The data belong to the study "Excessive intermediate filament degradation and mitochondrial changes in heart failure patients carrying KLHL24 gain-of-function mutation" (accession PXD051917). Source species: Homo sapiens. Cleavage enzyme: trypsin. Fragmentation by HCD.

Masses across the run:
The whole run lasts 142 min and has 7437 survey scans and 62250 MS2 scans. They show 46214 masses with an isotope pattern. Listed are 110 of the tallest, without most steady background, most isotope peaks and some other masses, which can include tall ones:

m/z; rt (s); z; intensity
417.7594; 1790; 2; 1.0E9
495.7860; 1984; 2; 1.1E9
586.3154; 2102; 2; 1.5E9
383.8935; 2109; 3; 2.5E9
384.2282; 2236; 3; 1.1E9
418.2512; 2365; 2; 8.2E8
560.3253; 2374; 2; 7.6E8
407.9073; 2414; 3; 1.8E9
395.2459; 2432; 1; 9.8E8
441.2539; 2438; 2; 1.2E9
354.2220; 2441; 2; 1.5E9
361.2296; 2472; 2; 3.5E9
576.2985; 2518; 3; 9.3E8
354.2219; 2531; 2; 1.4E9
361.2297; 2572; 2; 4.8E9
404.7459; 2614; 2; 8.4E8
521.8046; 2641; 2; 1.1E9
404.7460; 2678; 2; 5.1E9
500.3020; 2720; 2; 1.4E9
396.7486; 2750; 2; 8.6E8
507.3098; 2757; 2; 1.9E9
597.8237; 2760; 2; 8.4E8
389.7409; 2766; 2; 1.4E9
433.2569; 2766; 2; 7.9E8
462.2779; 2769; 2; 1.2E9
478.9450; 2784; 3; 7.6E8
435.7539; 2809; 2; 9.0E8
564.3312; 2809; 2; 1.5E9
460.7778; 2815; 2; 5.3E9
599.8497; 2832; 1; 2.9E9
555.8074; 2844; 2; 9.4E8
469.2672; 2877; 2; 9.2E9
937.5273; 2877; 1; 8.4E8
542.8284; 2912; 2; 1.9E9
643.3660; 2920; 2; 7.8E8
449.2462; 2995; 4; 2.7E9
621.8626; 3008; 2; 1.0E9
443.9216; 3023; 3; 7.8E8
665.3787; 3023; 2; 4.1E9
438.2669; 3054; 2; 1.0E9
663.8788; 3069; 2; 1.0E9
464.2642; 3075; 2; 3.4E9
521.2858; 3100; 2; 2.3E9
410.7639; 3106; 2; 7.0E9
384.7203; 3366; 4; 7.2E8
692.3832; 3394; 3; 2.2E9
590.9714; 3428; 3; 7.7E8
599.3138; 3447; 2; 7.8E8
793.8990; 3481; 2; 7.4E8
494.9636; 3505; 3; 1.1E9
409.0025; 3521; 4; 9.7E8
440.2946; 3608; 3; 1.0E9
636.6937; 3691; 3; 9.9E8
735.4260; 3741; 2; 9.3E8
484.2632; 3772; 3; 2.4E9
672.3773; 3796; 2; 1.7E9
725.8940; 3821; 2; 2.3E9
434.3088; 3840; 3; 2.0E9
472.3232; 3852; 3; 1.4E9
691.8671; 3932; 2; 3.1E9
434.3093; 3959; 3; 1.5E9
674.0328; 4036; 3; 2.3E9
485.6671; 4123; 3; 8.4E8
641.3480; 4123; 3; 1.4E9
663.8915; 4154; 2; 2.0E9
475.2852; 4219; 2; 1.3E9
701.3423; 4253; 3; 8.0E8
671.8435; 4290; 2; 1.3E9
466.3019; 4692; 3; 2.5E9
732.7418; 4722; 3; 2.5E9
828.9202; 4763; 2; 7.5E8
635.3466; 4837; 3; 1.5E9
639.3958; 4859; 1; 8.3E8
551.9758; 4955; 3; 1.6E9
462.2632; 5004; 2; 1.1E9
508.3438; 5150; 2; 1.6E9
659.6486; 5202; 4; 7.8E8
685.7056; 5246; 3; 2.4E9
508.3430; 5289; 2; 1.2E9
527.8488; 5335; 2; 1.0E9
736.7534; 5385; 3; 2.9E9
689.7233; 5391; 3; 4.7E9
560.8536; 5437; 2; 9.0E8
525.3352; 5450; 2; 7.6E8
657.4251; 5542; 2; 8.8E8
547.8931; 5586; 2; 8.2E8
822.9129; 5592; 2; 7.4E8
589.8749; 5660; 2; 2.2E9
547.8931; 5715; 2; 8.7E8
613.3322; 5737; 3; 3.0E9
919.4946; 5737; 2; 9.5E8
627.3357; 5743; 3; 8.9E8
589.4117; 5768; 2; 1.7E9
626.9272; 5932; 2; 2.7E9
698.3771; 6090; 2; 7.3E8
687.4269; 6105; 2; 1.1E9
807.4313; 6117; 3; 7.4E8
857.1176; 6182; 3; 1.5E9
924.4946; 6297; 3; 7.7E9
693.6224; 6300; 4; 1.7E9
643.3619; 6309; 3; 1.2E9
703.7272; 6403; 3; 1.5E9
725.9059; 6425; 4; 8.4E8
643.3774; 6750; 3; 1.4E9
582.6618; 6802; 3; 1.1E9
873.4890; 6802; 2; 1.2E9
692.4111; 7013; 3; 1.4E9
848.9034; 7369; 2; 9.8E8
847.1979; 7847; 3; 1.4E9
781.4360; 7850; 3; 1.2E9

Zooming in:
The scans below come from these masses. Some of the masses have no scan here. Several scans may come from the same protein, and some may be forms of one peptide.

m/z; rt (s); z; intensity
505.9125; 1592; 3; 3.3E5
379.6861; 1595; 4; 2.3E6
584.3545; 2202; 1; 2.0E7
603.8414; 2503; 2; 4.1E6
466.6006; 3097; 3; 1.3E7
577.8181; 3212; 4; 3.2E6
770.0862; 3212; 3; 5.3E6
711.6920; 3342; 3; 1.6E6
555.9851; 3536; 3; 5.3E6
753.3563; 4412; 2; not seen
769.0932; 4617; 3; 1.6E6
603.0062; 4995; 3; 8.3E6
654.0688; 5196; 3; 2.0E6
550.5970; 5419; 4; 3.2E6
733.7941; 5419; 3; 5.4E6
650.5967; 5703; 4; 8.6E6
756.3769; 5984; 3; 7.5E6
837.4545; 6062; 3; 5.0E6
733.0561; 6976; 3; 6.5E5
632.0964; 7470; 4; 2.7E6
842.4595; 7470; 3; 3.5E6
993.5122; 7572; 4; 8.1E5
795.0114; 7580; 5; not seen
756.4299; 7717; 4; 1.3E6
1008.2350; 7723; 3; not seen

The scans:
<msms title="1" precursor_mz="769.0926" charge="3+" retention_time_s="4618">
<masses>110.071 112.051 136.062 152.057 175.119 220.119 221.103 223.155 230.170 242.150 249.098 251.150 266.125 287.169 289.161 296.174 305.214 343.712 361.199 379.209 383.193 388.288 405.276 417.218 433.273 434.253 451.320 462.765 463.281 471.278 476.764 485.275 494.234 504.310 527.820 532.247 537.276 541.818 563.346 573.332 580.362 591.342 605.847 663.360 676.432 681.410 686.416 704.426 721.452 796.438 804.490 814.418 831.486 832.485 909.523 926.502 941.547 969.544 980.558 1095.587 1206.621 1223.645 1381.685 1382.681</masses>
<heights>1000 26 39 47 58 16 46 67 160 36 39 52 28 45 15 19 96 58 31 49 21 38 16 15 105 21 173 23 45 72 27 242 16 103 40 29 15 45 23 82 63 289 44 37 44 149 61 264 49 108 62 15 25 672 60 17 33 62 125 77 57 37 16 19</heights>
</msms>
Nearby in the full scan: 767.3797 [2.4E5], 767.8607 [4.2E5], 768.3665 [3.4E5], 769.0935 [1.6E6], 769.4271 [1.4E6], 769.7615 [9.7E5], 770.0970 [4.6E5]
Top candidate: (tmtpro)-QASIQHIQN(deam)AIDTEK(tmtpro) (firm)
Protein: ATP synthase peripheral stalk subunit b, mitochondrial (ATP5PB, P24539)
Peaks accounted for:
m/z 110.071: imm H
m/z 223.155: int HI-28
m/z 242.150: int IQ
m/z 251.150: int HI
m/z 266.125: int QH
m/z 305.214: tag ion
m/z 379.209: int IQH
m/z 405.276: a1
m/z 433.273: b1
m/z 451.320: y1
m/z 476.764: b6-17^2
m/z 485.275: b6^2
m/z 494.234: int HIQN(deam)
m/z 504.310: b2
m/z 541.818: b7^2
m/z 563.346: a3
m/z 573.332: b3-18
m/z 580.362: y2
m/z 591.342: b3
m/z 605.847: b8^2
m/z 663.360: b9^2
m/z 676.432: a4
m/z 681.410: y3
m/z 686.416: b4-18
m/z 704.426: b4
m/z 796.438: y4
m/z 804.490: a5
m/z 832.485: b5
m/z 909.523: y5
m/z 941.547: a6
m/z 969.544: b6
m/z 980.558: y6
m/z 1095.587: y7
m/z 1206.621: y8-17
m/z 1223.645: y8

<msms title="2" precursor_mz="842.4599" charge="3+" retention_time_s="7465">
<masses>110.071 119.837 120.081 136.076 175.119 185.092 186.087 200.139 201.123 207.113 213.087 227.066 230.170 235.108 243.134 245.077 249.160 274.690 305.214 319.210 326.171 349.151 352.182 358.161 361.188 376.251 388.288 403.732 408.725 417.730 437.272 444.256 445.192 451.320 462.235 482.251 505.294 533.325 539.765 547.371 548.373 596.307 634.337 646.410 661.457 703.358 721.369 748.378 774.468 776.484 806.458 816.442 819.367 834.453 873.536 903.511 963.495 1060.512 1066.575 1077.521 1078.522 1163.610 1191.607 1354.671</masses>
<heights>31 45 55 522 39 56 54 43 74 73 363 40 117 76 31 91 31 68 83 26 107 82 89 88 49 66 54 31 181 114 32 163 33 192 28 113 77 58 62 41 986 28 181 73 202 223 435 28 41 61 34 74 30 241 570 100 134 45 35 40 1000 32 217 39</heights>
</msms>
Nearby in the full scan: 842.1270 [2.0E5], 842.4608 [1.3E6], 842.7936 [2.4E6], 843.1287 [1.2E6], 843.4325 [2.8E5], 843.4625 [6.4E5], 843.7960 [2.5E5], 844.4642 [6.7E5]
Top candidate: (tmtpro)-AEESIEDIYANIPDLPK(tmtpro) (firm)
Protein: Palmdelphin (PALMD, Q9NP74)
Peaks accounted for:
m/z 136.076: imm Y
m/z 185.092: int PD-28
m/z 186.087: int AN
m/z 201.123: int SI
m/z 207.113: int YA-28
m/z 213.087: int PD
m/z 227.066: int ED-18
m/z 235.108: int YA
m/z 243.134: int IE
m/z 245.077: int ED
m/z 274.690: y2^2
m/z 305.214: tag ion
m/z 326.171: int IPD
m/z 349.151: int YAN
m/z 358.161: int IED
m/z 376.251: b1
m/z 437.272: y5^2
m/z 445.192: int SIED
m/z 451.320: y1
m/z 462.235: int IYAN
m/z 505.294: b2
m/z 548.373: y2
m/z 634.337: b3
m/z 661.457: y3
m/z 703.358: b4-18
m/z 721.369: b4
m/z 776.484: y4
m/z 806.458: a5
m/z 816.442: b5-18
m/z 834.453: b5
m/z 873.536: y5
m/z 963.495: b6
m/z 1060.512: b7-18
m/z 1078.522: b7
m/z 1163.610: a8
m/z 1191.607: b8
m/z 1354.671: b9
Probably co-isolated: (tmtpro)-EVLQEYIAGADTIMEDPATR, charge 3, m/z 842.76; its peaks: y1 175.119, y4 444.256, b2 533.325, b3 646.410, b4 774.468, y7 819.367, b5 903.511, b6 1066.575

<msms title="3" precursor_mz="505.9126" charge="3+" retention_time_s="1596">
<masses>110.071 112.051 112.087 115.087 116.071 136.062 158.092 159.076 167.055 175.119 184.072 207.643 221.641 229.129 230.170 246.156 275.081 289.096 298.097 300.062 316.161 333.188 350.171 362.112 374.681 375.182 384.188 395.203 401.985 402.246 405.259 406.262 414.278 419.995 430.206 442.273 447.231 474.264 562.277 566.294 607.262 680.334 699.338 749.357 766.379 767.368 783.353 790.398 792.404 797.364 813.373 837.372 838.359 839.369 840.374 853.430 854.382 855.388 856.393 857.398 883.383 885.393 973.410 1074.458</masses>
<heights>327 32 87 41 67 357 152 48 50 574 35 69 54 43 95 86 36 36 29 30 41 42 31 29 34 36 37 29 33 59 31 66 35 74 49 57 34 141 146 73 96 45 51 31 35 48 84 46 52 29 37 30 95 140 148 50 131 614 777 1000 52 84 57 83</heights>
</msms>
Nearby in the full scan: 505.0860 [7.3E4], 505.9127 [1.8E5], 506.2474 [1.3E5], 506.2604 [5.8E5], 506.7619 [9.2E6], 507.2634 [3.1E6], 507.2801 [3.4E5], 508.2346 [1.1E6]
Top candidate: (tmtpro)-HTGGC(cam)HC(cam)GAVR (firm)
Protein: Centromere protein V (CENPV, Q7Z7K6) (or a close relative)
Peaks accounted for:
m/z 110.071: imm H
m/z 112.087: imm R-17
m/z 158.092: y1-17
m/z 175.119: y1
m/z 221.641: b1^2
m/z 275.081: int GGC(cam)
m/z 289.096: int C(cam)GA
m/z 350.171: y6^2
m/z 402.246: y4
m/z 414.278: a1
m/z 442.273: b1
m/z 562.277: y5
m/z 699.338: y6
m/z 973.410: y9
m/z 1074.458: y10

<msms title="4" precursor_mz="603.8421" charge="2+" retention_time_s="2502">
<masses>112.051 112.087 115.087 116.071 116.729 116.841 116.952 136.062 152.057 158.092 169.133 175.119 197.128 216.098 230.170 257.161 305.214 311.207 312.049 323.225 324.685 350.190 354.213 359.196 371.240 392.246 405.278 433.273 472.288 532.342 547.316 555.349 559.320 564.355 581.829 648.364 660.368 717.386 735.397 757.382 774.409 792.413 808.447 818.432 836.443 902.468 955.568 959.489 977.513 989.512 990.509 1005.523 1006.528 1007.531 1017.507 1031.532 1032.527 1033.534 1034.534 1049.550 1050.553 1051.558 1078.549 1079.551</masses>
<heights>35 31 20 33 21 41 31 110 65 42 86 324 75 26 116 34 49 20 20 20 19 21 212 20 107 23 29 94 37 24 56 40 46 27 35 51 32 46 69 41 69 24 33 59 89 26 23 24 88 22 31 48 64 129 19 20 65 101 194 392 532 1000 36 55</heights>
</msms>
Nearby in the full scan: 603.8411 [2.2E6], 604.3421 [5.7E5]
Top candidate: (tmtpro)-QNTSTPVR (firm)
Protein: Myocardin-related transcription factor B (MRTFB, Q9ULH7)
Peaks accounted for:
m/z 112.087: imm R-17
m/z 158.092: y1-17
m/z 175.119: y1
m/z 257.161: y2-17
m/z 305.214: tag ion
m/z 354.213: y3-17
m/z 371.240: y3
m/z 405.278: a1
m/z 433.273: b1
m/z 472.288: y4
m/z 547.316: b2
m/z 559.320: y5
m/z 648.364: b3
m/z 660.368: y6
m/z 717.386: b4-18
m/z 735.397: b4
m/z 757.382: y7-17
m/z 774.409: y7
m/z 808.447: a5
m/z 818.432: b5-18
m/z 836.443: b5

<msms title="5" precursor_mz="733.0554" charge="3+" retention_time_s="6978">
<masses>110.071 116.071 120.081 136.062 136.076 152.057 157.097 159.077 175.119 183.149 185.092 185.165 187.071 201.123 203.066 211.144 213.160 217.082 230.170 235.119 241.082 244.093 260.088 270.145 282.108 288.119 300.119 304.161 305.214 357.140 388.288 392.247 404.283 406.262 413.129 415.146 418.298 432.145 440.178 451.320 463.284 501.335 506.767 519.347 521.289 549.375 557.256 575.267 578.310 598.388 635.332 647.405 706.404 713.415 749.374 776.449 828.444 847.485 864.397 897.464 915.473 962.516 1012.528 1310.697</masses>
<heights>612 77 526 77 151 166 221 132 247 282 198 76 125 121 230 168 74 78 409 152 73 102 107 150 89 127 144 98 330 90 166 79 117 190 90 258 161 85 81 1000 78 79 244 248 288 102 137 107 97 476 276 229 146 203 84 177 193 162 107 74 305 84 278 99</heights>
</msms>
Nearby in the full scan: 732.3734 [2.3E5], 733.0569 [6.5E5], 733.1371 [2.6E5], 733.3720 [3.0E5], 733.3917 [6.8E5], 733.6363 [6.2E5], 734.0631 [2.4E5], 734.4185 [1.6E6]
Top candidate: TGESTVLSSIPLPSDDFK(tmtpro) (firm)
Protein: Palmdelphin (PALMD, Q9NP74)
Peaks accounted for:
m/z 120.081: imm F
m/z 159.077: b2
m/z 282.108: int PSD-18
m/z 288.119: b3
m/z 300.119: int PSD
m/z 305.214: tag ion
m/z 357.140: b4-18
m/z 415.146: int PSDD
m/z 451.320: y1
m/z 506.767: y6^2
m/z 557.256: b6-18
m/z 575.267: b6
m/z 598.388: y2
m/z 713.415: y3
m/z 828.444: y4
m/z 897.464: y5-18
m/z 915.473: y5
m/z 1012.528: y6

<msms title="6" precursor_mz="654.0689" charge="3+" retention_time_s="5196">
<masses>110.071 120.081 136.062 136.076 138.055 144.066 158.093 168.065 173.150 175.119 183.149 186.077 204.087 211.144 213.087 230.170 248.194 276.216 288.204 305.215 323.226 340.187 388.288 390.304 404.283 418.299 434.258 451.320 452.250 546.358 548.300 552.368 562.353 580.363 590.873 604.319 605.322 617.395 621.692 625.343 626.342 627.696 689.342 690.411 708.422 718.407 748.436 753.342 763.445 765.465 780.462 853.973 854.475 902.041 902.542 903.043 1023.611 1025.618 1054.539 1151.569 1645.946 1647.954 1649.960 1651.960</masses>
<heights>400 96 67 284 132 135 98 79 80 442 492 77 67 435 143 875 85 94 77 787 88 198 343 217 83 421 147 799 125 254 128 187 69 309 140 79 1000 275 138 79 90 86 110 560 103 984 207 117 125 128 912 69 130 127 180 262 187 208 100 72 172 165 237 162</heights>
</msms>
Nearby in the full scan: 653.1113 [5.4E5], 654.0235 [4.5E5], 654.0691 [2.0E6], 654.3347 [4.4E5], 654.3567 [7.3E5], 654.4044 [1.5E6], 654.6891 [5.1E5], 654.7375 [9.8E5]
Top candidate: (tmtpro)-IQAMK(tmtpro)PMTK(tmtpro) (firm)
Protein: ADP-ribosylation factor-like protein 6-interacting protein 4 (ARL6IP4, Q66PJ3)
Peaks accounted for:
m/z 305.215: tag ion
m/z 390.304: a1
m/z 418.299: b1
m/z 451.320: y1
m/z 546.358: b2
m/z 552.368: y2
m/z 590.873: b5^2
m/z 617.395: b3
m/z 748.436: b4
m/z 763.445: int QAMK(tmtpro)
m/z 780.462: y4

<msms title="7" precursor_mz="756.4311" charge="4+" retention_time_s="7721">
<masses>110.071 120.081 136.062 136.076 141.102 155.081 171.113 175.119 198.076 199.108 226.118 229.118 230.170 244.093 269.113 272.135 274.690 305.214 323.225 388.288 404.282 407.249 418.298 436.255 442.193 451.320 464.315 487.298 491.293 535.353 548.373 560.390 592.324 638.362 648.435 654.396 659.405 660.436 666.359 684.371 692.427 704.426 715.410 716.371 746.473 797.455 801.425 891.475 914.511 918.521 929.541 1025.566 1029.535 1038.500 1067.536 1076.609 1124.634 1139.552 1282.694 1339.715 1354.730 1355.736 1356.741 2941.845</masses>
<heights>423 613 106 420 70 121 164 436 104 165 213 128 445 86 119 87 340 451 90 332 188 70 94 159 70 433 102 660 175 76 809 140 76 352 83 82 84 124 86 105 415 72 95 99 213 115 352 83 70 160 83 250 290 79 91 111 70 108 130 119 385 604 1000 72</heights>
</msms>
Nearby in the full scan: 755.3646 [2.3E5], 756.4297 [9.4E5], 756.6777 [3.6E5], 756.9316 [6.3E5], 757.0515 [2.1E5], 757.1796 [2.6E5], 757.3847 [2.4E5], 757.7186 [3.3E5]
Top candidate: (tmtpro)-WFYIDFGGLK(tmtpro)PAGSEPTPK(tmtpro) (good)
Protein: Electrogenic aspartate/glutamate antiporter SLC25A12, mitochondrial (SLC25A12, O75746)
Peaks accounted for:
m/z 120.081: imm F
m/z 136.076: imm Y
m/z 226.118: int PAG
m/z 274.690: y2^2
m/z 305.214: tag ion
m/z 442.193: int PAGSE
m/z 451.320: y1
m/z 491.293: b1
m/z 548.373: y2
m/z 638.362: b2
m/z 660.436: int GGLK(tmtpro)
m/z 746.473: y4
m/z 801.425: b3
m/z 914.511: b4
m/z 918.521: b10^2
m/z 1029.535: b5

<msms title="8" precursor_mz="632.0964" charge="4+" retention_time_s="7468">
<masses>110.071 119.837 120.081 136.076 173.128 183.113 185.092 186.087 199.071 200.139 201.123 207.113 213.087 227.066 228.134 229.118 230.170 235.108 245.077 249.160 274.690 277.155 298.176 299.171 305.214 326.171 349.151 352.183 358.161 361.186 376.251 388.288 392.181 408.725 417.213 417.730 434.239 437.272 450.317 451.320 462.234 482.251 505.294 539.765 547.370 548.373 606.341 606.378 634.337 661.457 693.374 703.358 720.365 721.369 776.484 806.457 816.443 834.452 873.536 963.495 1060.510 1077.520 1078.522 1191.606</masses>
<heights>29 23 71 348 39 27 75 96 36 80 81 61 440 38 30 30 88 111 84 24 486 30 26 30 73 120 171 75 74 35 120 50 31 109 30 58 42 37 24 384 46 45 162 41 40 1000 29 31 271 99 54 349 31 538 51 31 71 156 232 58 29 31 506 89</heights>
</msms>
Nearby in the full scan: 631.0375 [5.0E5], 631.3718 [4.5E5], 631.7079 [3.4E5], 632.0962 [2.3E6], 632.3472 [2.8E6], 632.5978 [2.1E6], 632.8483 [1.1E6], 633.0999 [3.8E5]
Same neutral mass as scan 2, in a different charge state and at about the same time. Recurring here: that scan's b8, y1, y2, y2^2, y3, y4, y5 and y5^2.
Top candidate: (tmtpro)-AEESIEDIYANIPDLPK(tmtpro) (firm)
Protein: Palmdelphin (PALMD, Q9NP74)
Peaks accounted for:
m/z 136.076: imm Y
m/z 173.128: int SI-28
m/z 183.113: int SI-18
m/z 185.092: int PD-28
m/z 186.087: int AN
m/z 200.139: int NI-28
m/z 201.123: int SI
m/z 207.113: int YA-28
m/z 213.087: int PD
m/z 227.066: int ED-18
m/z 228.134: int NI
m/z 229.118: int DI
m/z 235.108: int YA
m/z 245.077: int ED
m/z 249.160: int IY-28
m/z 274.690: y2^2
m/z 277.155: int IY
m/z 299.171: int ANI
m/z 305.214: tag ion
m/z 326.171: int IPD
m/z 349.151: int YAN
m/z 358.161: int IED
m/z 376.251: b1
m/z 392.181: int DIY
m/z 437.272: y5^2
m/z 451.320: y1
m/z 462.234: int IYAN
m/z 505.294: b2
m/z 548.373: y2
m/z 606.341: a3
m/z 634.337: b3
m/z 661.457: y3
m/z 693.374: a4
m/z 703.358: b4-18
m/z 721.369: b4
m/z 776.484: y4
m/z 806.457: a5
m/z 816.443: b5-18
m/z 834.452: b5
m/z 873.536: y5
m/z 963.495: b6
m/z 1060.510: b7-18
m/z 1078.522: b7
m/z 1191.606: b8

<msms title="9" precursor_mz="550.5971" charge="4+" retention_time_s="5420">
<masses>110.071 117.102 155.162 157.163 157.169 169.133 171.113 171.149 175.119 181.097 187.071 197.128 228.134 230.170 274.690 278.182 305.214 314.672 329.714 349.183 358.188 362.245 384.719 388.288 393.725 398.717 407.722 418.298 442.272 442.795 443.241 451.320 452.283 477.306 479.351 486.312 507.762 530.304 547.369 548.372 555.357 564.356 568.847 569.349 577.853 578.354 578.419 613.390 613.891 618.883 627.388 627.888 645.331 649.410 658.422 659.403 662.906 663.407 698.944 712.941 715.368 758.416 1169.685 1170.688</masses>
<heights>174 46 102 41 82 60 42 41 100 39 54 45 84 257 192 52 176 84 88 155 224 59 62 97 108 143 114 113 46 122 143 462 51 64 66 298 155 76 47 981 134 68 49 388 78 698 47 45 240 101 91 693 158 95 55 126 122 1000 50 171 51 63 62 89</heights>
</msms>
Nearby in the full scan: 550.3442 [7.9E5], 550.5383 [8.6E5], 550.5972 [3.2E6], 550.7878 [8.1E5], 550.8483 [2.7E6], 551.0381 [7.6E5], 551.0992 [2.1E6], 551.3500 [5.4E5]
Top candidate: (tmtpro)-FK(tmtpro)SPSVAVVQPK(tmtpro) (firm)
Protein: Electrogenic aspartate/glutamate antiporter SLC25A12, mitochondrial (SLC25A12, O75746)
Peaks accounted for:
m/z 171.113: int VA
m/z 228.134: int VQ
m/z 274.690: y2^2
m/z 305.214: tag ion
m/z 442.795: b2^2
m/z 451.320: y1
m/z 452.283: b1
m/z 477.306: b3-18^2
m/z 486.312: b3^2
m/z 548.372: y2
m/z 569.349: b5-18^2
m/z 578.354: b5^2
m/z 618.883: b6-18^2
m/z 627.888: b6^2
m/z 658.422: y3-18
m/z 659.403: y3-17
m/z 663.407: b7^2
m/z 712.941: b8^2

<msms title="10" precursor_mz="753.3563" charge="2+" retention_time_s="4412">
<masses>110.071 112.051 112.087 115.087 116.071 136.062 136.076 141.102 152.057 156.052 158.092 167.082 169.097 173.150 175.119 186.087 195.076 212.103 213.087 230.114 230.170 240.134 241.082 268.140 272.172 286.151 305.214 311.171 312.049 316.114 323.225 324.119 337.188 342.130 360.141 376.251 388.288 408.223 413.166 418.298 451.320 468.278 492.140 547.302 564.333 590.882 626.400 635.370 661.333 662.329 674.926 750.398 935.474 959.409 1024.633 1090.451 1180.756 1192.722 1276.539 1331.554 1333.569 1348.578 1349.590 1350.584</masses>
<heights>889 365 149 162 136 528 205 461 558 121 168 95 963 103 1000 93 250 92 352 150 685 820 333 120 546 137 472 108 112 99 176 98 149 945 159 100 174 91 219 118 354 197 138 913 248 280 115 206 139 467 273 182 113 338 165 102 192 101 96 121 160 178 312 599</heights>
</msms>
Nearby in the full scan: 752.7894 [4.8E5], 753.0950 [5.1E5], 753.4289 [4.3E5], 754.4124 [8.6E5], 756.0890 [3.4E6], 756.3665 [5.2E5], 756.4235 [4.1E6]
Top candidate: (tmtpro)-YC(cam)TDDMLQR (firm)
Protein: Putative pre-mRNA-splicing factor ATP-dependent RNA helicase DHX32 (DHX32, Q7L7V1)
Peaks accounted for:
m/z 112.087: imm R-17
m/z 136.076: imm Y
m/z 158.092: y1-17
m/z 175.119: y1
m/z 286.151: y2-17
m/z 305.214: tag ion
m/z 468.278: b1
m/z 547.302: y4
m/z 662.329: y5
m/z 959.409: b5
m/z 1090.451: b6

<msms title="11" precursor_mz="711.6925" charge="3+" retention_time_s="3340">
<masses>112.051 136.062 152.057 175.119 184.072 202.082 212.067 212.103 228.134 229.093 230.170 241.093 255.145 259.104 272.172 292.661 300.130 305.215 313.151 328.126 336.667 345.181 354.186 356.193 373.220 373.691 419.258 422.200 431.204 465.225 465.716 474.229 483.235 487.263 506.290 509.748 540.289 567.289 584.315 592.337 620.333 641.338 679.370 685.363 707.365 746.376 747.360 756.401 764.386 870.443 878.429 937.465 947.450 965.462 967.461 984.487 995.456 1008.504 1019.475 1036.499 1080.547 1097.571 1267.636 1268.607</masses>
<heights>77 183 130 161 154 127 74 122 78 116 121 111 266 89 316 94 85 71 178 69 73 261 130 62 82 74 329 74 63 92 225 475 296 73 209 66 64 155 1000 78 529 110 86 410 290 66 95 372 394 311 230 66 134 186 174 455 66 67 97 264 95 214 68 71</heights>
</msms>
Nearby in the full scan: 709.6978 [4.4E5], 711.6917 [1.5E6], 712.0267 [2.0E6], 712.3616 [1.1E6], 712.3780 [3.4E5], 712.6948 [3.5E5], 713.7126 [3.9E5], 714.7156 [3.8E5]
Top candidate: (tmtpro)-NSNSGNSALNNATPNTPR (firm)
Protein: Myocardin-related transcription factor B (MRTFB, Q9ULH7)
Peaks accounted for:
m/z 175.119: y1
m/z 184.072: int SN-18
m/z 202.082: int SN
m/z 212.103: int PN
m/z 228.134: int LN
m/z 229.093: int NN
m/z 241.093: int NSG-18
m/z 255.145: y2-17
m/z 259.104: int NSG
m/z 272.172: y2
m/z 292.661: y5^2
m/z 300.130: int NNA
m/z 305.215: tag ion
m/z 313.151: int TPN
m/z 356.193: y3-17
m/z 373.220: y3
m/z 419.258: b1
m/z 487.263: y4
m/z 506.290: b2
m/z 567.289: y5-17
m/z 584.315: y5
m/z 592.337: a3
m/z 620.333: b3
m/z 679.370: a4
m/z 685.363: y6
m/z 707.365: b4
m/z 746.376: b5-18
m/z 747.360: b5-17
m/z 756.401: y7
m/z 764.386: b5
m/z 870.443: y8
m/z 878.429: b6
m/z 937.465: a7
m/z 947.450: b7-18
m/z 965.462: b7
m/z 967.461: y9-17
m/z 984.487: y9
m/z 1008.504: a8
m/z 1019.475: b8-17
m/z 1036.499: b8
m/z 1080.547: y10-17
m/z 1097.571: y10

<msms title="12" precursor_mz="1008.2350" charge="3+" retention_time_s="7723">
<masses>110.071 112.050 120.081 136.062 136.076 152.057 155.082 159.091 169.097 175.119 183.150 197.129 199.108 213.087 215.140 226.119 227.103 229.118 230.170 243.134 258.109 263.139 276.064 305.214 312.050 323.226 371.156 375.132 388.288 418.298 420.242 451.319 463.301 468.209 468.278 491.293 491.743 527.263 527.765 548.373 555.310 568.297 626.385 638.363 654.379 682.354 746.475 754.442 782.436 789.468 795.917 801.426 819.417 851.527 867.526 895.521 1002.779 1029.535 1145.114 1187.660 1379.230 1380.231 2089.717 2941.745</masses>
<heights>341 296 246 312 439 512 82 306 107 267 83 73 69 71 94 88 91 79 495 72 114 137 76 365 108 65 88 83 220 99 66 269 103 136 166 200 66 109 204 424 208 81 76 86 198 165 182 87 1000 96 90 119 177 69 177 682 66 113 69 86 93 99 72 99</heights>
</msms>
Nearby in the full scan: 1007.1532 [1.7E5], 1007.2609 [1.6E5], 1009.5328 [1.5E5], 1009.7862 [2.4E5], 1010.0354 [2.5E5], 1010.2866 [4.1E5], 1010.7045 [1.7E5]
Same neutral mass as scan 7, at another charge and at about the same time. Shared peaks include scan 7's b1, b2, b3, b5, y1, y2 and y4.
Top candidate: (tmtpro)-WFYIDFGGLK(tmtpro)PAGSEPTPK(tmtpro) (firm)
Protein: Electrogenic aspartate/glutamate antiporter SLC25A12, mitochondrial (SLC25A12, O75746)
Peaks accounted for:
m/z 120.081: imm F
m/z 136.076: imm Y
m/z 159.091: imm W
m/z 226.119: int PAG
m/z 305.214: tag ion
m/z 371.156: int GSEP
m/z 451.319: y1
m/z 463.301: a1
m/z 491.293: b1
m/z 548.373: y2
m/z 638.363: b2
m/z 746.475: y4
m/z 801.426: b3
m/z 1029.535: b5
m/z 1187.660: y9

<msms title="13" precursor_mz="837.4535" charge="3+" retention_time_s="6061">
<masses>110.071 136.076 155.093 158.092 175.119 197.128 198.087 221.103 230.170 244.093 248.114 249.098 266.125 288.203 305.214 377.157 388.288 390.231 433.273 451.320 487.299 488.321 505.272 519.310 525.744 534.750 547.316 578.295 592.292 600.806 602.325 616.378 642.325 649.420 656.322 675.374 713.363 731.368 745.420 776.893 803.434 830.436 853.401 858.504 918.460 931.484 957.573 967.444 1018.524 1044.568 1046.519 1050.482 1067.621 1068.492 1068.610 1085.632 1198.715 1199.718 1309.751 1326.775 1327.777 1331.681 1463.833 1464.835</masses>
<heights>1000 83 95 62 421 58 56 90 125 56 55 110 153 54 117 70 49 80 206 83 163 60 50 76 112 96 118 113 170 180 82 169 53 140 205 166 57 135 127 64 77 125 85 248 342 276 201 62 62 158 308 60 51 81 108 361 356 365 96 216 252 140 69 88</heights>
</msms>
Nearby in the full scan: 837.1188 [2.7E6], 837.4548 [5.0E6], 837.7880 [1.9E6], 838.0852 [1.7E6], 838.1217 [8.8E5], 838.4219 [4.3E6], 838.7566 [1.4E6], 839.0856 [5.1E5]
Top candidate: (tmtpro)-QNQQDQHQIQVLEQSILR at M+1 (firm)
Protein: Palmdelphin (PALMD, Q9NP74)
Peaks accounted for:
m/z 110.071: imm H
m/z 158.092: y1-17
m/z 175.119: y1
m/z 244.093: int QD
m/z 266.125: int QH
m/z 288.203: y2
m/z 305.214: tag ion
m/z 433.273: b1
m/z 488.321: y4
m/z 547.316: b2
m/z 592.292: b7^2
m/z 616.378: y5
m/z 656.322: b8^2
m/z 675.374: b3
m/z 745.420: y6
m/z 776.893: b10^2
m/z 803.434: b4
m/z 858.504: y7
m/z 918.460: b5
m/z 957.573: y8
m/z 1018.524: a6
m/z 1046.519: b6
m/z 1067.621: y9-18
m/z 1068.610: y9-17
m/z 1085.632: y9
m/z 1198.715: y10
m/z 1199.718: y10+i
m/z 1309.751: y11-17
m/z 1326.775: y11
m/z 1327.777: y11+i
m/z 1463.833: y12
m/z 1464.835: y12+i

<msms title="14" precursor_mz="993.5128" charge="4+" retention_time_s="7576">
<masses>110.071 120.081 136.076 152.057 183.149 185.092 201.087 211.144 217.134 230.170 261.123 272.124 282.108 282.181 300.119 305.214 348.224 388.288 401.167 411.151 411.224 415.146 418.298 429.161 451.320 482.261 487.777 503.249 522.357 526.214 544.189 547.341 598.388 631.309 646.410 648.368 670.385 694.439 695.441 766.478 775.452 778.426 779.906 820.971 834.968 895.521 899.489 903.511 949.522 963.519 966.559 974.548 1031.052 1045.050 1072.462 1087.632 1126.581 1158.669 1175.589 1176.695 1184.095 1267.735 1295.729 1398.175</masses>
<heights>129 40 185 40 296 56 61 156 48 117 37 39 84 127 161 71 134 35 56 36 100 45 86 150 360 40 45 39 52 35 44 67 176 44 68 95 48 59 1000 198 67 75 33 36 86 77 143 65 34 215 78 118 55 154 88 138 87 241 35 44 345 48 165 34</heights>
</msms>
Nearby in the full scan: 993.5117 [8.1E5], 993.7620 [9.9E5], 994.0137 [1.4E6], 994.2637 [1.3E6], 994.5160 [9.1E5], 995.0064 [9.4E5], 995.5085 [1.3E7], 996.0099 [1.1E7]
Top candidate: (tmtpro)-IEVEQALAHPYLEQYYDPSDEPIAEAPFK(tmtpro) (firm)
Protein: Mitogen-activated protein kinase 1 (MAPK1, P28482)
Peaks accounted for:
m/z 110.071: imm H
m/z 120.081: imm F
m/z 136.076: imm Y
m/z 183.149: int PI-28
m/z 185.092: int PS
m/z 201.087: int AE
m/z 211.144: int PI
m/z 261.123: int PY
m/z 272.124: int AEA
m/z 282.108: int DPS-18
m/z 282.181: int PIA
m/z 300.119: int DPS
m/z 305.214: tag ion
m/z 348.224: y3^2
m/z 411.224: int EPIA
m/z 415.146: int DPSD
m/z 418.298: b1
m/z 429.161: int PSDE
m/z 451.320: y1
m/z 482.261: int PIAEA
m/z 503.249: int PYLE
m/z 526.214: int PSDEP
m/z 547.341: b2
m/z 598.388: y2
m/z 631.309: int PYLEQ
m/z 646.410: b3
m/z 648.368: b9^2
m/z 695.441: y3
m/z 766.478: y4
m/z 775.452: b4
m/z 778.426: b11^2
m/z 834.968: b12^2
m/z 895.521: y5
m/z 899.489: b13^2
m/z 903.511: b5
m/z 963.519: b14^2
m/z 966.559: y6
m/z 974.548: b6
m/z 1045.050: b15^2
m/z 1087.632: b7
m/z 1126.581: b16^2
m/z 1158.669: b8
m/z 1175.589: b17-17^2
m/z 1176.695: y8
m/z 1184.095: b17^2
m/z 1267.735: a9
m/z 1295.729: b9
m/z 1398.175: b21^2

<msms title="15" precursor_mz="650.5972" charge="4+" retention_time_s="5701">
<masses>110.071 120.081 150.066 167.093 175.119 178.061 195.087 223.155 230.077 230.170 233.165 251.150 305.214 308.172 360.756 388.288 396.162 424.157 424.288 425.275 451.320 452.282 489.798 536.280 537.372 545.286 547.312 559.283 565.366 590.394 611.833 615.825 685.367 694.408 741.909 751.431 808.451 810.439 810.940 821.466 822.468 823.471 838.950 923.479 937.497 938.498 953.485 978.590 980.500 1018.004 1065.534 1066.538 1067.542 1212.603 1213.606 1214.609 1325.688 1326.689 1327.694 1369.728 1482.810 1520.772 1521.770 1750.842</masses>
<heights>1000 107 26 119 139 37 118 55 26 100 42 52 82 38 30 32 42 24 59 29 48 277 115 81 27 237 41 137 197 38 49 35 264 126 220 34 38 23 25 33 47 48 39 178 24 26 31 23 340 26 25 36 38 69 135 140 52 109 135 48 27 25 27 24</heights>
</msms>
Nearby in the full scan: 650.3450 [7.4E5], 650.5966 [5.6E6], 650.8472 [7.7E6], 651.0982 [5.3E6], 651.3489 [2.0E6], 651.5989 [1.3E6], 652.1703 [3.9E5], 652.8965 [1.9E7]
Top candidate: (tmtpro)-FIEGGDGHLFEDEEIK(tmtpro)R (firm)
Protein: Periostin (POSTN, Q15063)
Peaks accounted for:
m/z 110.071: imm H
m/z 120.081: imm F
m/z 167.093: int GH-28
m/z 175.119: y1
m/z 195.087: int GH
m/z 223.155: int HL-28
m/z 230.077: int GGD
m/z 251.150: int HL
m/z 305.214: tag ion
m/z 308.172: int GHL
m/z 360.756: y3^2
m/z 424.288: a1
m/z 425.275: y4^2
m/z 452.282: b1
m/z 489.798: y5^2
m/z 537.372: a2
m/z 547.312: y6^2
m/z 559.283: b8^2
m/z 565.366: b2
m/z 590.394: y2-17
m/z 611.833: y7^2
m/z 615.825: b9^2
m/z 685.367: y8^2
m/z 694.408: b3
m/z 741.909: y9^2
m/z 751.431: b4
m/z 808.451: b5
m/z 810.439: y10^2
m/z 810.940: y10^2+i
m/z 838.950: y11^2
m/z 923.479: b6
m/z 953.485: y14^2
m/z 978.590: y5
m/z 980.500: b7
m/z 1018.004: y15^2
m/z 1065.534: y16-18^2
m/z 1369.728: y8
m/z 1482.810: y9

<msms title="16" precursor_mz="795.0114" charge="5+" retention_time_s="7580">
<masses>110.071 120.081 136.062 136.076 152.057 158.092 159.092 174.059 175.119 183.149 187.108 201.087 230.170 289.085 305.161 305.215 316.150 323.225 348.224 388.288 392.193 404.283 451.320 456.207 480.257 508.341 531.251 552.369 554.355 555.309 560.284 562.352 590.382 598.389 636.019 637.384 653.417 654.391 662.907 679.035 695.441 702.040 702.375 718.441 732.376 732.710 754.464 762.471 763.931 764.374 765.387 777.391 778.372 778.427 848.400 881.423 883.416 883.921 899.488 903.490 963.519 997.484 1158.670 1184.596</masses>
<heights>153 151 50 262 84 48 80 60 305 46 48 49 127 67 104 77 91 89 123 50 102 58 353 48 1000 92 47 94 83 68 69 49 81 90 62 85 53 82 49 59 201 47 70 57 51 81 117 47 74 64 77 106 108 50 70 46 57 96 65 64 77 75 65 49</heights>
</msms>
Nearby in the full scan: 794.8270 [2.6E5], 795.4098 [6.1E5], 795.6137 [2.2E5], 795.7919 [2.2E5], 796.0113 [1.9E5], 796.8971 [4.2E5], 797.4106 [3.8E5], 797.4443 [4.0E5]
The same neutral mass as scan 14, at another charge and at about the same time. The peaks in common include scan 14's b8, b11^2, b13^2, b14^2, y1, y2, y3 and y3^2.
Top candidate: (tmtpro)-IEVEQALAHPYLEQYYDPSDEPIAEAPFK(tmtpro) (good)
Protein: Mitogen-activated protein kinase 1 (MAPK1, P28482)
Peaks accounted for:
m/z 110.071: imm H
m/z 120.081: imm F
m/z 136.076: imm Y
m/z 305.215: tag ion
m/z 348.224: y3^2
m/z 451.320: y1
m/z 598.389: y2
m/z 695.441: y3
m/z 702.375: y10-17^2
m/z 778.427: b11^2
m/z 899.488: b13^2
m/z 963.519: b14^2
m/z 1158.670: b8

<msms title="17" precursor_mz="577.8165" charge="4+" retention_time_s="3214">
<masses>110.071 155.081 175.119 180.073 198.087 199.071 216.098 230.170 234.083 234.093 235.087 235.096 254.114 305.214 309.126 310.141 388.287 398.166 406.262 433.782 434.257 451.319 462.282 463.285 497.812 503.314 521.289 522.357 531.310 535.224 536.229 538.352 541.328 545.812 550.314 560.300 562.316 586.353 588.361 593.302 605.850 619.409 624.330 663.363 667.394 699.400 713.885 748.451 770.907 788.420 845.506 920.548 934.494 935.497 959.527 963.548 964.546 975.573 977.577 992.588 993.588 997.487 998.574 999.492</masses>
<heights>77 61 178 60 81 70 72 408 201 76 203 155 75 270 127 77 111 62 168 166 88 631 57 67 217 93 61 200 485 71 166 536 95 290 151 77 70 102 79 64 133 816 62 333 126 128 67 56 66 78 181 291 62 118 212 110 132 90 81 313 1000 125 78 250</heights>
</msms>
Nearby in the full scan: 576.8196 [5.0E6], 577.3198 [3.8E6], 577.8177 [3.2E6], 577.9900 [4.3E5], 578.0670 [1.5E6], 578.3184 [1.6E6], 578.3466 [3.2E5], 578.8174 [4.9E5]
Top candidate: (tmtpro)-EK(tmtpro)QSEDTNTESK(tmtpro) (firm)
Protein: Luc7-like protein 3 (LUC7L3, O95232)
Peaks accounted for:
m/z 305.214: tag ion
m/z 406.262: a1
m/z 433.782: b2^2
m/z 434.257: b1
m/z 451.319: y1
m/z 497.812: b3^2
m/z 538.352: y2
m/z 541.328: b4^2
m/z 605.850: b5^2
m/z 663.363: b6^2
m/z 667.394: y3
m/z 713.885: b7^2
m/z 770.907: b8^2

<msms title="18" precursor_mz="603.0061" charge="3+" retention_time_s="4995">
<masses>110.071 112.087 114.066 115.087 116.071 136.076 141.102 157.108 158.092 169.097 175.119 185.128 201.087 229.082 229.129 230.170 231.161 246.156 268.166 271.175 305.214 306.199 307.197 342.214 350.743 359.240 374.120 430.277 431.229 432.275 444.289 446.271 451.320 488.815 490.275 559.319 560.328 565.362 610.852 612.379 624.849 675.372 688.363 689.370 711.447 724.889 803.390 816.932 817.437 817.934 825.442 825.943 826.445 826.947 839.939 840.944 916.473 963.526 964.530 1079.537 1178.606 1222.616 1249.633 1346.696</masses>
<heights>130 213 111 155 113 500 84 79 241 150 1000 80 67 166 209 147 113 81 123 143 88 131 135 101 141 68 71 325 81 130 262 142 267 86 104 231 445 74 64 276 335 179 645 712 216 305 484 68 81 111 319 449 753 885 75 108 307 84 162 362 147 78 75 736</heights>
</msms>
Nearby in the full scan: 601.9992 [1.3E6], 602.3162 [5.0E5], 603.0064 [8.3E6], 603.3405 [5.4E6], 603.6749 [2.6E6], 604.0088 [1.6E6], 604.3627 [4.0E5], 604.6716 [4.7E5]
Top candidate: (tmtpro)-RPAVYIDEEALAR (firm)
Protein: Laforin (EPM2A, O95278)
Peaks accounted for:
m/z 112.087: imm R-17
m/z 136.076: imm Y
m/z 141.102: int PA-28
m/z 157.108: y1-18
m/z 158.092: y1-17
m/z 169.097: int PA
m/z 175.119: y1
m/z 185.128: int AL
m/z 201.087: int EA
m/z 229.129: y2-17
m/z 231.161: b1^2
m/z 246.156: y2
m/z 268.166: int PAV
m/z 271.175: b2-17^2
m/z 305.214: tag ion
m/z 306.199: b3-18^2
m/z 342.214: y3-17
m/z 359.240: y3
m/z 374.120: int DEE
m/z 430.277: y4
m/z 431.229: int PAVY
m/z 446.271: b5^2
m/z 559.319: y5
m/z 560.328: b7^2
m/z 612.379: b3-17
m/z 624.849: b8^2
m/z 688.363: y6
m/z 689.370: b9^2
m/z 711.447: b4-17
m/z 724.889: b10^2
m/z 803.390: y7
m/z 916.473: y8
m/z 1079.537: y9
m/z 1178.606: y10
m/z 1249.633: y11
m/z 1346.696: y12

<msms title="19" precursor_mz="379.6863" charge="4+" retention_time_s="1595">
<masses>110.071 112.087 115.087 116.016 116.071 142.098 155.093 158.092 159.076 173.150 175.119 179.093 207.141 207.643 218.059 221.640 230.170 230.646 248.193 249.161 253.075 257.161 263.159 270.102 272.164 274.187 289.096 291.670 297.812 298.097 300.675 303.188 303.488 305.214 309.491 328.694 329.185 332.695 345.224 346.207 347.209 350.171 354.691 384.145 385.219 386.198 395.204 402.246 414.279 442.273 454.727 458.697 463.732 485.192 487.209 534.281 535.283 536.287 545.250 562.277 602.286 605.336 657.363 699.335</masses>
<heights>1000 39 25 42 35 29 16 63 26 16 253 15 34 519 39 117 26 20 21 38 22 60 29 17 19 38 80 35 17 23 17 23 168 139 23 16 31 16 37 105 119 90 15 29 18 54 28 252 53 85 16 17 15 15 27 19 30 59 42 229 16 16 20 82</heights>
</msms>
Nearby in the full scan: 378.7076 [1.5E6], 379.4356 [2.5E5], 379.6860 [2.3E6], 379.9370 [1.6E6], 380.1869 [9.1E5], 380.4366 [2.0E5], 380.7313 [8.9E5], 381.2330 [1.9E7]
The same neutral mass as scan 3, at another charge and at about the same time. The peaks in common include scan 3's b1, b1^2, y1, y4, y5, y6 and y6^2.
Top candidate: (tmtpro)-HTGGC(cam)HC(cam)GAVR (firm)
Protein: Centromere protein V (CENPV, Q7Z7K6) (or a close relative)
Peaks accounted for:
m/z 110.071: imm H
m/z 112.087: imm R-17
m/z 158.092: y1-17
m/z 159.076: int TG
m/z 175.119: y1
m/z 218.059: int GC(cam)
m/z 221.640: b1^2
m/z 257.161: y2-17
m/z 263.159: b2-18^2
m/z 270.102: int C(cam)H-28
m/z 272.164: b2^2
m/z 274.187: y2
m/z 289.096: int C(cam)GA
m/z 291.670: b3-18^2
m/z 298.097: int C(cam)H
m/z 300.675: b3^2
m/z 305.214: tag ion
m/z 329.185: b4^2
m/z 345.224: y3
m/z 350.171: y6^2
m/z 385.219: y4-17
m/z 402.246: y4
m/z 414.279: a1
m/z 442.273: b1
m/z 458.697: y8^2
m/z 487.209: y9^2
m/z 545.250: y5-17
m/z 562.277: y5
m/z 657.363: b4
m/z 699.335: y6

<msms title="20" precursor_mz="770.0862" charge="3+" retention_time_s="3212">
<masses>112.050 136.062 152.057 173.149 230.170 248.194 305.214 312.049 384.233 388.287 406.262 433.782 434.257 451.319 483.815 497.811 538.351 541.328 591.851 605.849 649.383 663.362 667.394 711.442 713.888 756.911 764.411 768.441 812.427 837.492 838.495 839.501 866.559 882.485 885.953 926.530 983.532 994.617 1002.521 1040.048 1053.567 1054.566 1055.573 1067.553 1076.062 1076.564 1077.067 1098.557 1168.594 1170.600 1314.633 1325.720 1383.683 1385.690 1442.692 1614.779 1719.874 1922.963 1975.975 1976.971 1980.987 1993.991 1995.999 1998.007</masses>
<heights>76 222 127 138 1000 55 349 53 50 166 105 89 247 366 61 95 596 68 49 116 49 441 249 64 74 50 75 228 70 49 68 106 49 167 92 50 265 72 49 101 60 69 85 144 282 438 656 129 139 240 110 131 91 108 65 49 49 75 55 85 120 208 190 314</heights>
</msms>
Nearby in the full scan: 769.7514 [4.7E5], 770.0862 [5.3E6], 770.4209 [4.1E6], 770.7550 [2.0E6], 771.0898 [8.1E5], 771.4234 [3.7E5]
The same neutral mass as scan 17, at another charge and at about the same time. The peaks in common include that scan's b3^2, b4^2, b5^2, b6^2, b7^2, y1, y2 and y3.
Top candidate: (tmtpro)-EK(tmtpro)QSEDTNTESK(tmtpro) (firm)
Protein: Luc7-like protein 3 (LUC7L3, O95232)
Peaks accounted for:
m/z 305.214: tag ion
m/z 406.262: a1
m/z 433.782: b2^2
m/z 434.257: b1
m/z 451.319: y1
m/z 497.811: b3^2
m/z 538.351: y2
m/z 541.328: b4^2
m/z 605.849: b5^2
m/z 649.383: y3-18
m/z 663.362: b6^2
m/z 667.394: y3
m/z 713.888: b7^2
m/z 764.411: precursor-17^3
m/z 768.441: y4
m/z 812.427: b9-18^2
m/z 866.559: b2
m/z 882.485: y5
m/z 885.953: b10^2
m/z 983.532: y6
m/z 994.617: b3
m/z 1098.557: y7
m/z 1314.633: y9
m/z 1325.720: b6
m/z 1442.692: y10

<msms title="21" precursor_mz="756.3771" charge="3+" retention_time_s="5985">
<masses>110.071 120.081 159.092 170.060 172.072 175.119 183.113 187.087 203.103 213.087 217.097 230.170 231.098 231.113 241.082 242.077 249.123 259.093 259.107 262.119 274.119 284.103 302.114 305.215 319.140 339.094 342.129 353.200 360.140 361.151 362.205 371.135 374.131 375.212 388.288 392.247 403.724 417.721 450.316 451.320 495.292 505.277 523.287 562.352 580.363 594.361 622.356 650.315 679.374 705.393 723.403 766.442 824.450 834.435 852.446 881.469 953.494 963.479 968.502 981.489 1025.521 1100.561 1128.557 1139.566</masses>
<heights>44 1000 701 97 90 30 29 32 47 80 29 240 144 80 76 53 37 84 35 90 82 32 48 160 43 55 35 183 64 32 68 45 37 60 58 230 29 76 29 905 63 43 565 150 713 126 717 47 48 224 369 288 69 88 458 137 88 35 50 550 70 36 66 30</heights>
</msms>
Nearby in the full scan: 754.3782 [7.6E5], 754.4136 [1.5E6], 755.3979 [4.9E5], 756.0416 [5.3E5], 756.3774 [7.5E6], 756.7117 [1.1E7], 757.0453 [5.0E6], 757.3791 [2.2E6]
Top candidate: (tmtpro)-SMVTEEFNGSDWEK(tmtpro) (firm)
Protein: Centromere protein V (CENPV, Q7Z7K6)
Peaks accounted for:
m/z 120.081: imm F
m/z 159.092: imm W
m/z 172.072: int NG
m/z 203.103: int TE-28
m/z 213.087: int TE-18
m/z 231.098: int TE
m/z 241.082: int EE-18
m/z 259.093: int EE
m/z 262.119: int FN
m/z 274.119: int DW-28
m/z 302.114: int DW
m/z 305.215: tag ion
m/z 319.140: int FNG
m/z 342.129: int TEE-18
m/z 360.140: int TEE
m/z 374.131: int NGSD
m/z 375.212: y3-17^2
m/z 392.247: b1
m/z 451.320: y1
m/z 495.292: a2
m/z 505.277: b2-18
m/z 523.287: b2
m/z 562.352: y2-18
m/z 580.363: y2
m/z 594.361: a3
m/z 622.356: b3
m/z 705.393: b4-18
m/z 723.403: b4
m/z 766.442: y3
m/z 824.450: a5
m/z 834.435: b5-18
m/z 852.446: b5
m/z 881.469: y4
m/z 953.494: a6
m/z 963.479: b6-18
m/z 968.502: y5
m/z 981.489: b6
m/z 1025.521: y6
m/z 1100.561: a7
m/z 1128.557: b7
m/z 1139.566: y7

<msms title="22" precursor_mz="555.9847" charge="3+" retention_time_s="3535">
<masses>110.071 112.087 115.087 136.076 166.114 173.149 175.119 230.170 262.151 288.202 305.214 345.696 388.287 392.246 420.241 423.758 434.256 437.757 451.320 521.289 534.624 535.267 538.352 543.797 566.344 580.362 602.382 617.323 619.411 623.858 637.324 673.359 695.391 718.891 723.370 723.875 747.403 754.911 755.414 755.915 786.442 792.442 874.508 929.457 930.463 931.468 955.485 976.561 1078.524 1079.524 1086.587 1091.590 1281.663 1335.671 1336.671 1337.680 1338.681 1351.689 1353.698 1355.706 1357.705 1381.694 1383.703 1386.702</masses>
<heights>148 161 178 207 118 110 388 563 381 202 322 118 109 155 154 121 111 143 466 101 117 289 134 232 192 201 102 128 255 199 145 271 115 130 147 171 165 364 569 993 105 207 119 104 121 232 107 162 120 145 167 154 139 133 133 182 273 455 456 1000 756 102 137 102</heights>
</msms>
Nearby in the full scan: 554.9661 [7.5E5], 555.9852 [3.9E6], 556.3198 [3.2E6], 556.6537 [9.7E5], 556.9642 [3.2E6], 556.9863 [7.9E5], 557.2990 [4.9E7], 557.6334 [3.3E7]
Top candidate: (tmtpro)-DRNLAPDEK(tmtpro) (firm)
Protein: Luc7-like protein 3 (LUC7L3, O95232)
Peaks accounted for:
m/z 112.087: imm R-17
m/z 305.214: tag ion
m/z 345.696: b3^2
m/z 392.246: a1
m/z 420.241: b1
m/z 437.757: b5^2
m/z 451.320: y1
m/z 543.797: b7^2
m/z 580.362: y2
m/z 623.858: y8^2
m/z 673.359: b3-17
m/z 695.391: y3
m/z 786.442: b4-17
m/z 792.442: y4
m/z 874.508: b5
m/z 976.561: y6
m/z 1086.587: b7

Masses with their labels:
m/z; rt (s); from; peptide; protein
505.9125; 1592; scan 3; (tmtpro)-HTGGC(cam)HC(cam)GAVR; CENPV (or a close relative)
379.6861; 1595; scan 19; (tmtpro)-HTGGC(cam)HC(cam)GAVR; CENPV (or a close relative)
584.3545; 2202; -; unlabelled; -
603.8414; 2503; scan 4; (tmtpro)-QNTSTPVR; MRTFB
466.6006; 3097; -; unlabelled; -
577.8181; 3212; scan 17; (tmtpro)-EK(tmtpro)QSEDTNTESK(tmtpro); LUC7L3
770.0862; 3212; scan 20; (tmtpro)-EK(tmtpro)QSEDTNTESK(tmtpro); LUC7L3
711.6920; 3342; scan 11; (tmtpro)-NSNSGNSALNNATPNTPR; MRTFB
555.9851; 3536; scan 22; (tmtpro)-DRNLAPDEK(tmtpro); LUC7L3
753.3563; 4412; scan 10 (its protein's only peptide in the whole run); (tmtpro)-YC(cam)TDDMLQR; DHX32 (rests on one peptide)
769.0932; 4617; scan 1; (tmtpro)-QASIQHIQN(deam)AIDTEK(tmtpro); ATP5PB
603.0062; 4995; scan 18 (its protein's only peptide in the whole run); (tmtpro)-RPAVYIDEEALAR; EPM2A (rests on one peptide)
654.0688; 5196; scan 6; (tmtpro)-IQAMK(tmtpro)PMTK(tmtpro); ARL6IP4
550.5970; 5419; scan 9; (tmtpro)-FK(tmtpro)SPSVAVVQPK(tmtpro); SLC25A12
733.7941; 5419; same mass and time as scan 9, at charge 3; (tmtpro)-FK(tmtpro)SPSVAVVQPK(tmtpro); SLC25A12
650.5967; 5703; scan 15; (tmtpro)-FIEGGDGHLFEDEEIK(tmtpro)R; POSTN
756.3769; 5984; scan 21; (tmtpro)-SMVTEEFNGSDWEK(tmtpro); CENPV
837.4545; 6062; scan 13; (tmtpro)-QNQQDQHQIQVLEQSILR at M+1; PALMD
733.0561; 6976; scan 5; TGESTVLSSIPLPSDDFK(tmtpro); PALMD
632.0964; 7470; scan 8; (tmtpro)-AEESIEDIYANIPDLPK(tmtpro); PALMD
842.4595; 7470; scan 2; (tmtpro)-AEESIEDIYANIPDLPK(tmtpro); PALMD
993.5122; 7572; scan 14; (tmtpro)-IEVEQALAHPYLEQYYDPSDEPIAEAPFK(tmtpro); MAPK1
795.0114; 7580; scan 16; (tmtpro)-IEVEQALAHPYLEQYYDPSDEPIAEAPFK(tmtpro); MAPK1
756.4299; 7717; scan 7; (tmtpro)-WFYIDFGGLK(tmtpro)PAGSEPTPK(tmtpro); SLC25A12
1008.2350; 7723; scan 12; (tmtpro)-WFYIDFGGLK(tmtpro)PAGSEPTPK(tmtpro); SLC25A12

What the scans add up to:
- Scans 2, 5, 8 and 13: 3 peptides of Palmdelphin (PALMD, Q9NP74). These scans cover residues 67-84, 132-148 and 186-203 of its 551 residues.
- Scans 3, 19 and 21: 2 peptides of Centromere protein V (CENPV, Q7Z7K6). These scans cover residues 148-158 and 248-261 of its 275 residues. 1 of the peptides could also come from a close relative.
- Scans 4 and 11: 2 peptides of Myocardin-related transcription factor B (MRTFB, Q9ULH7). These scans cover residues 355-380 of its 1088 residues.
- Scans 7, 9 and 12: 2 peptides of Electrogenic aspartate/glutamate antiporter SLC25A12, mitochondrial (SLC25A12, O75746). These scans cover residues 604-622 and 660-671 of its 678 residues.
- Scans 17, 20 and 22: 2 peptides of Luc7-like protein 3 (LUC7L3, O95232). These scans cover residues 15-23 and 397-408 of its 432 residues.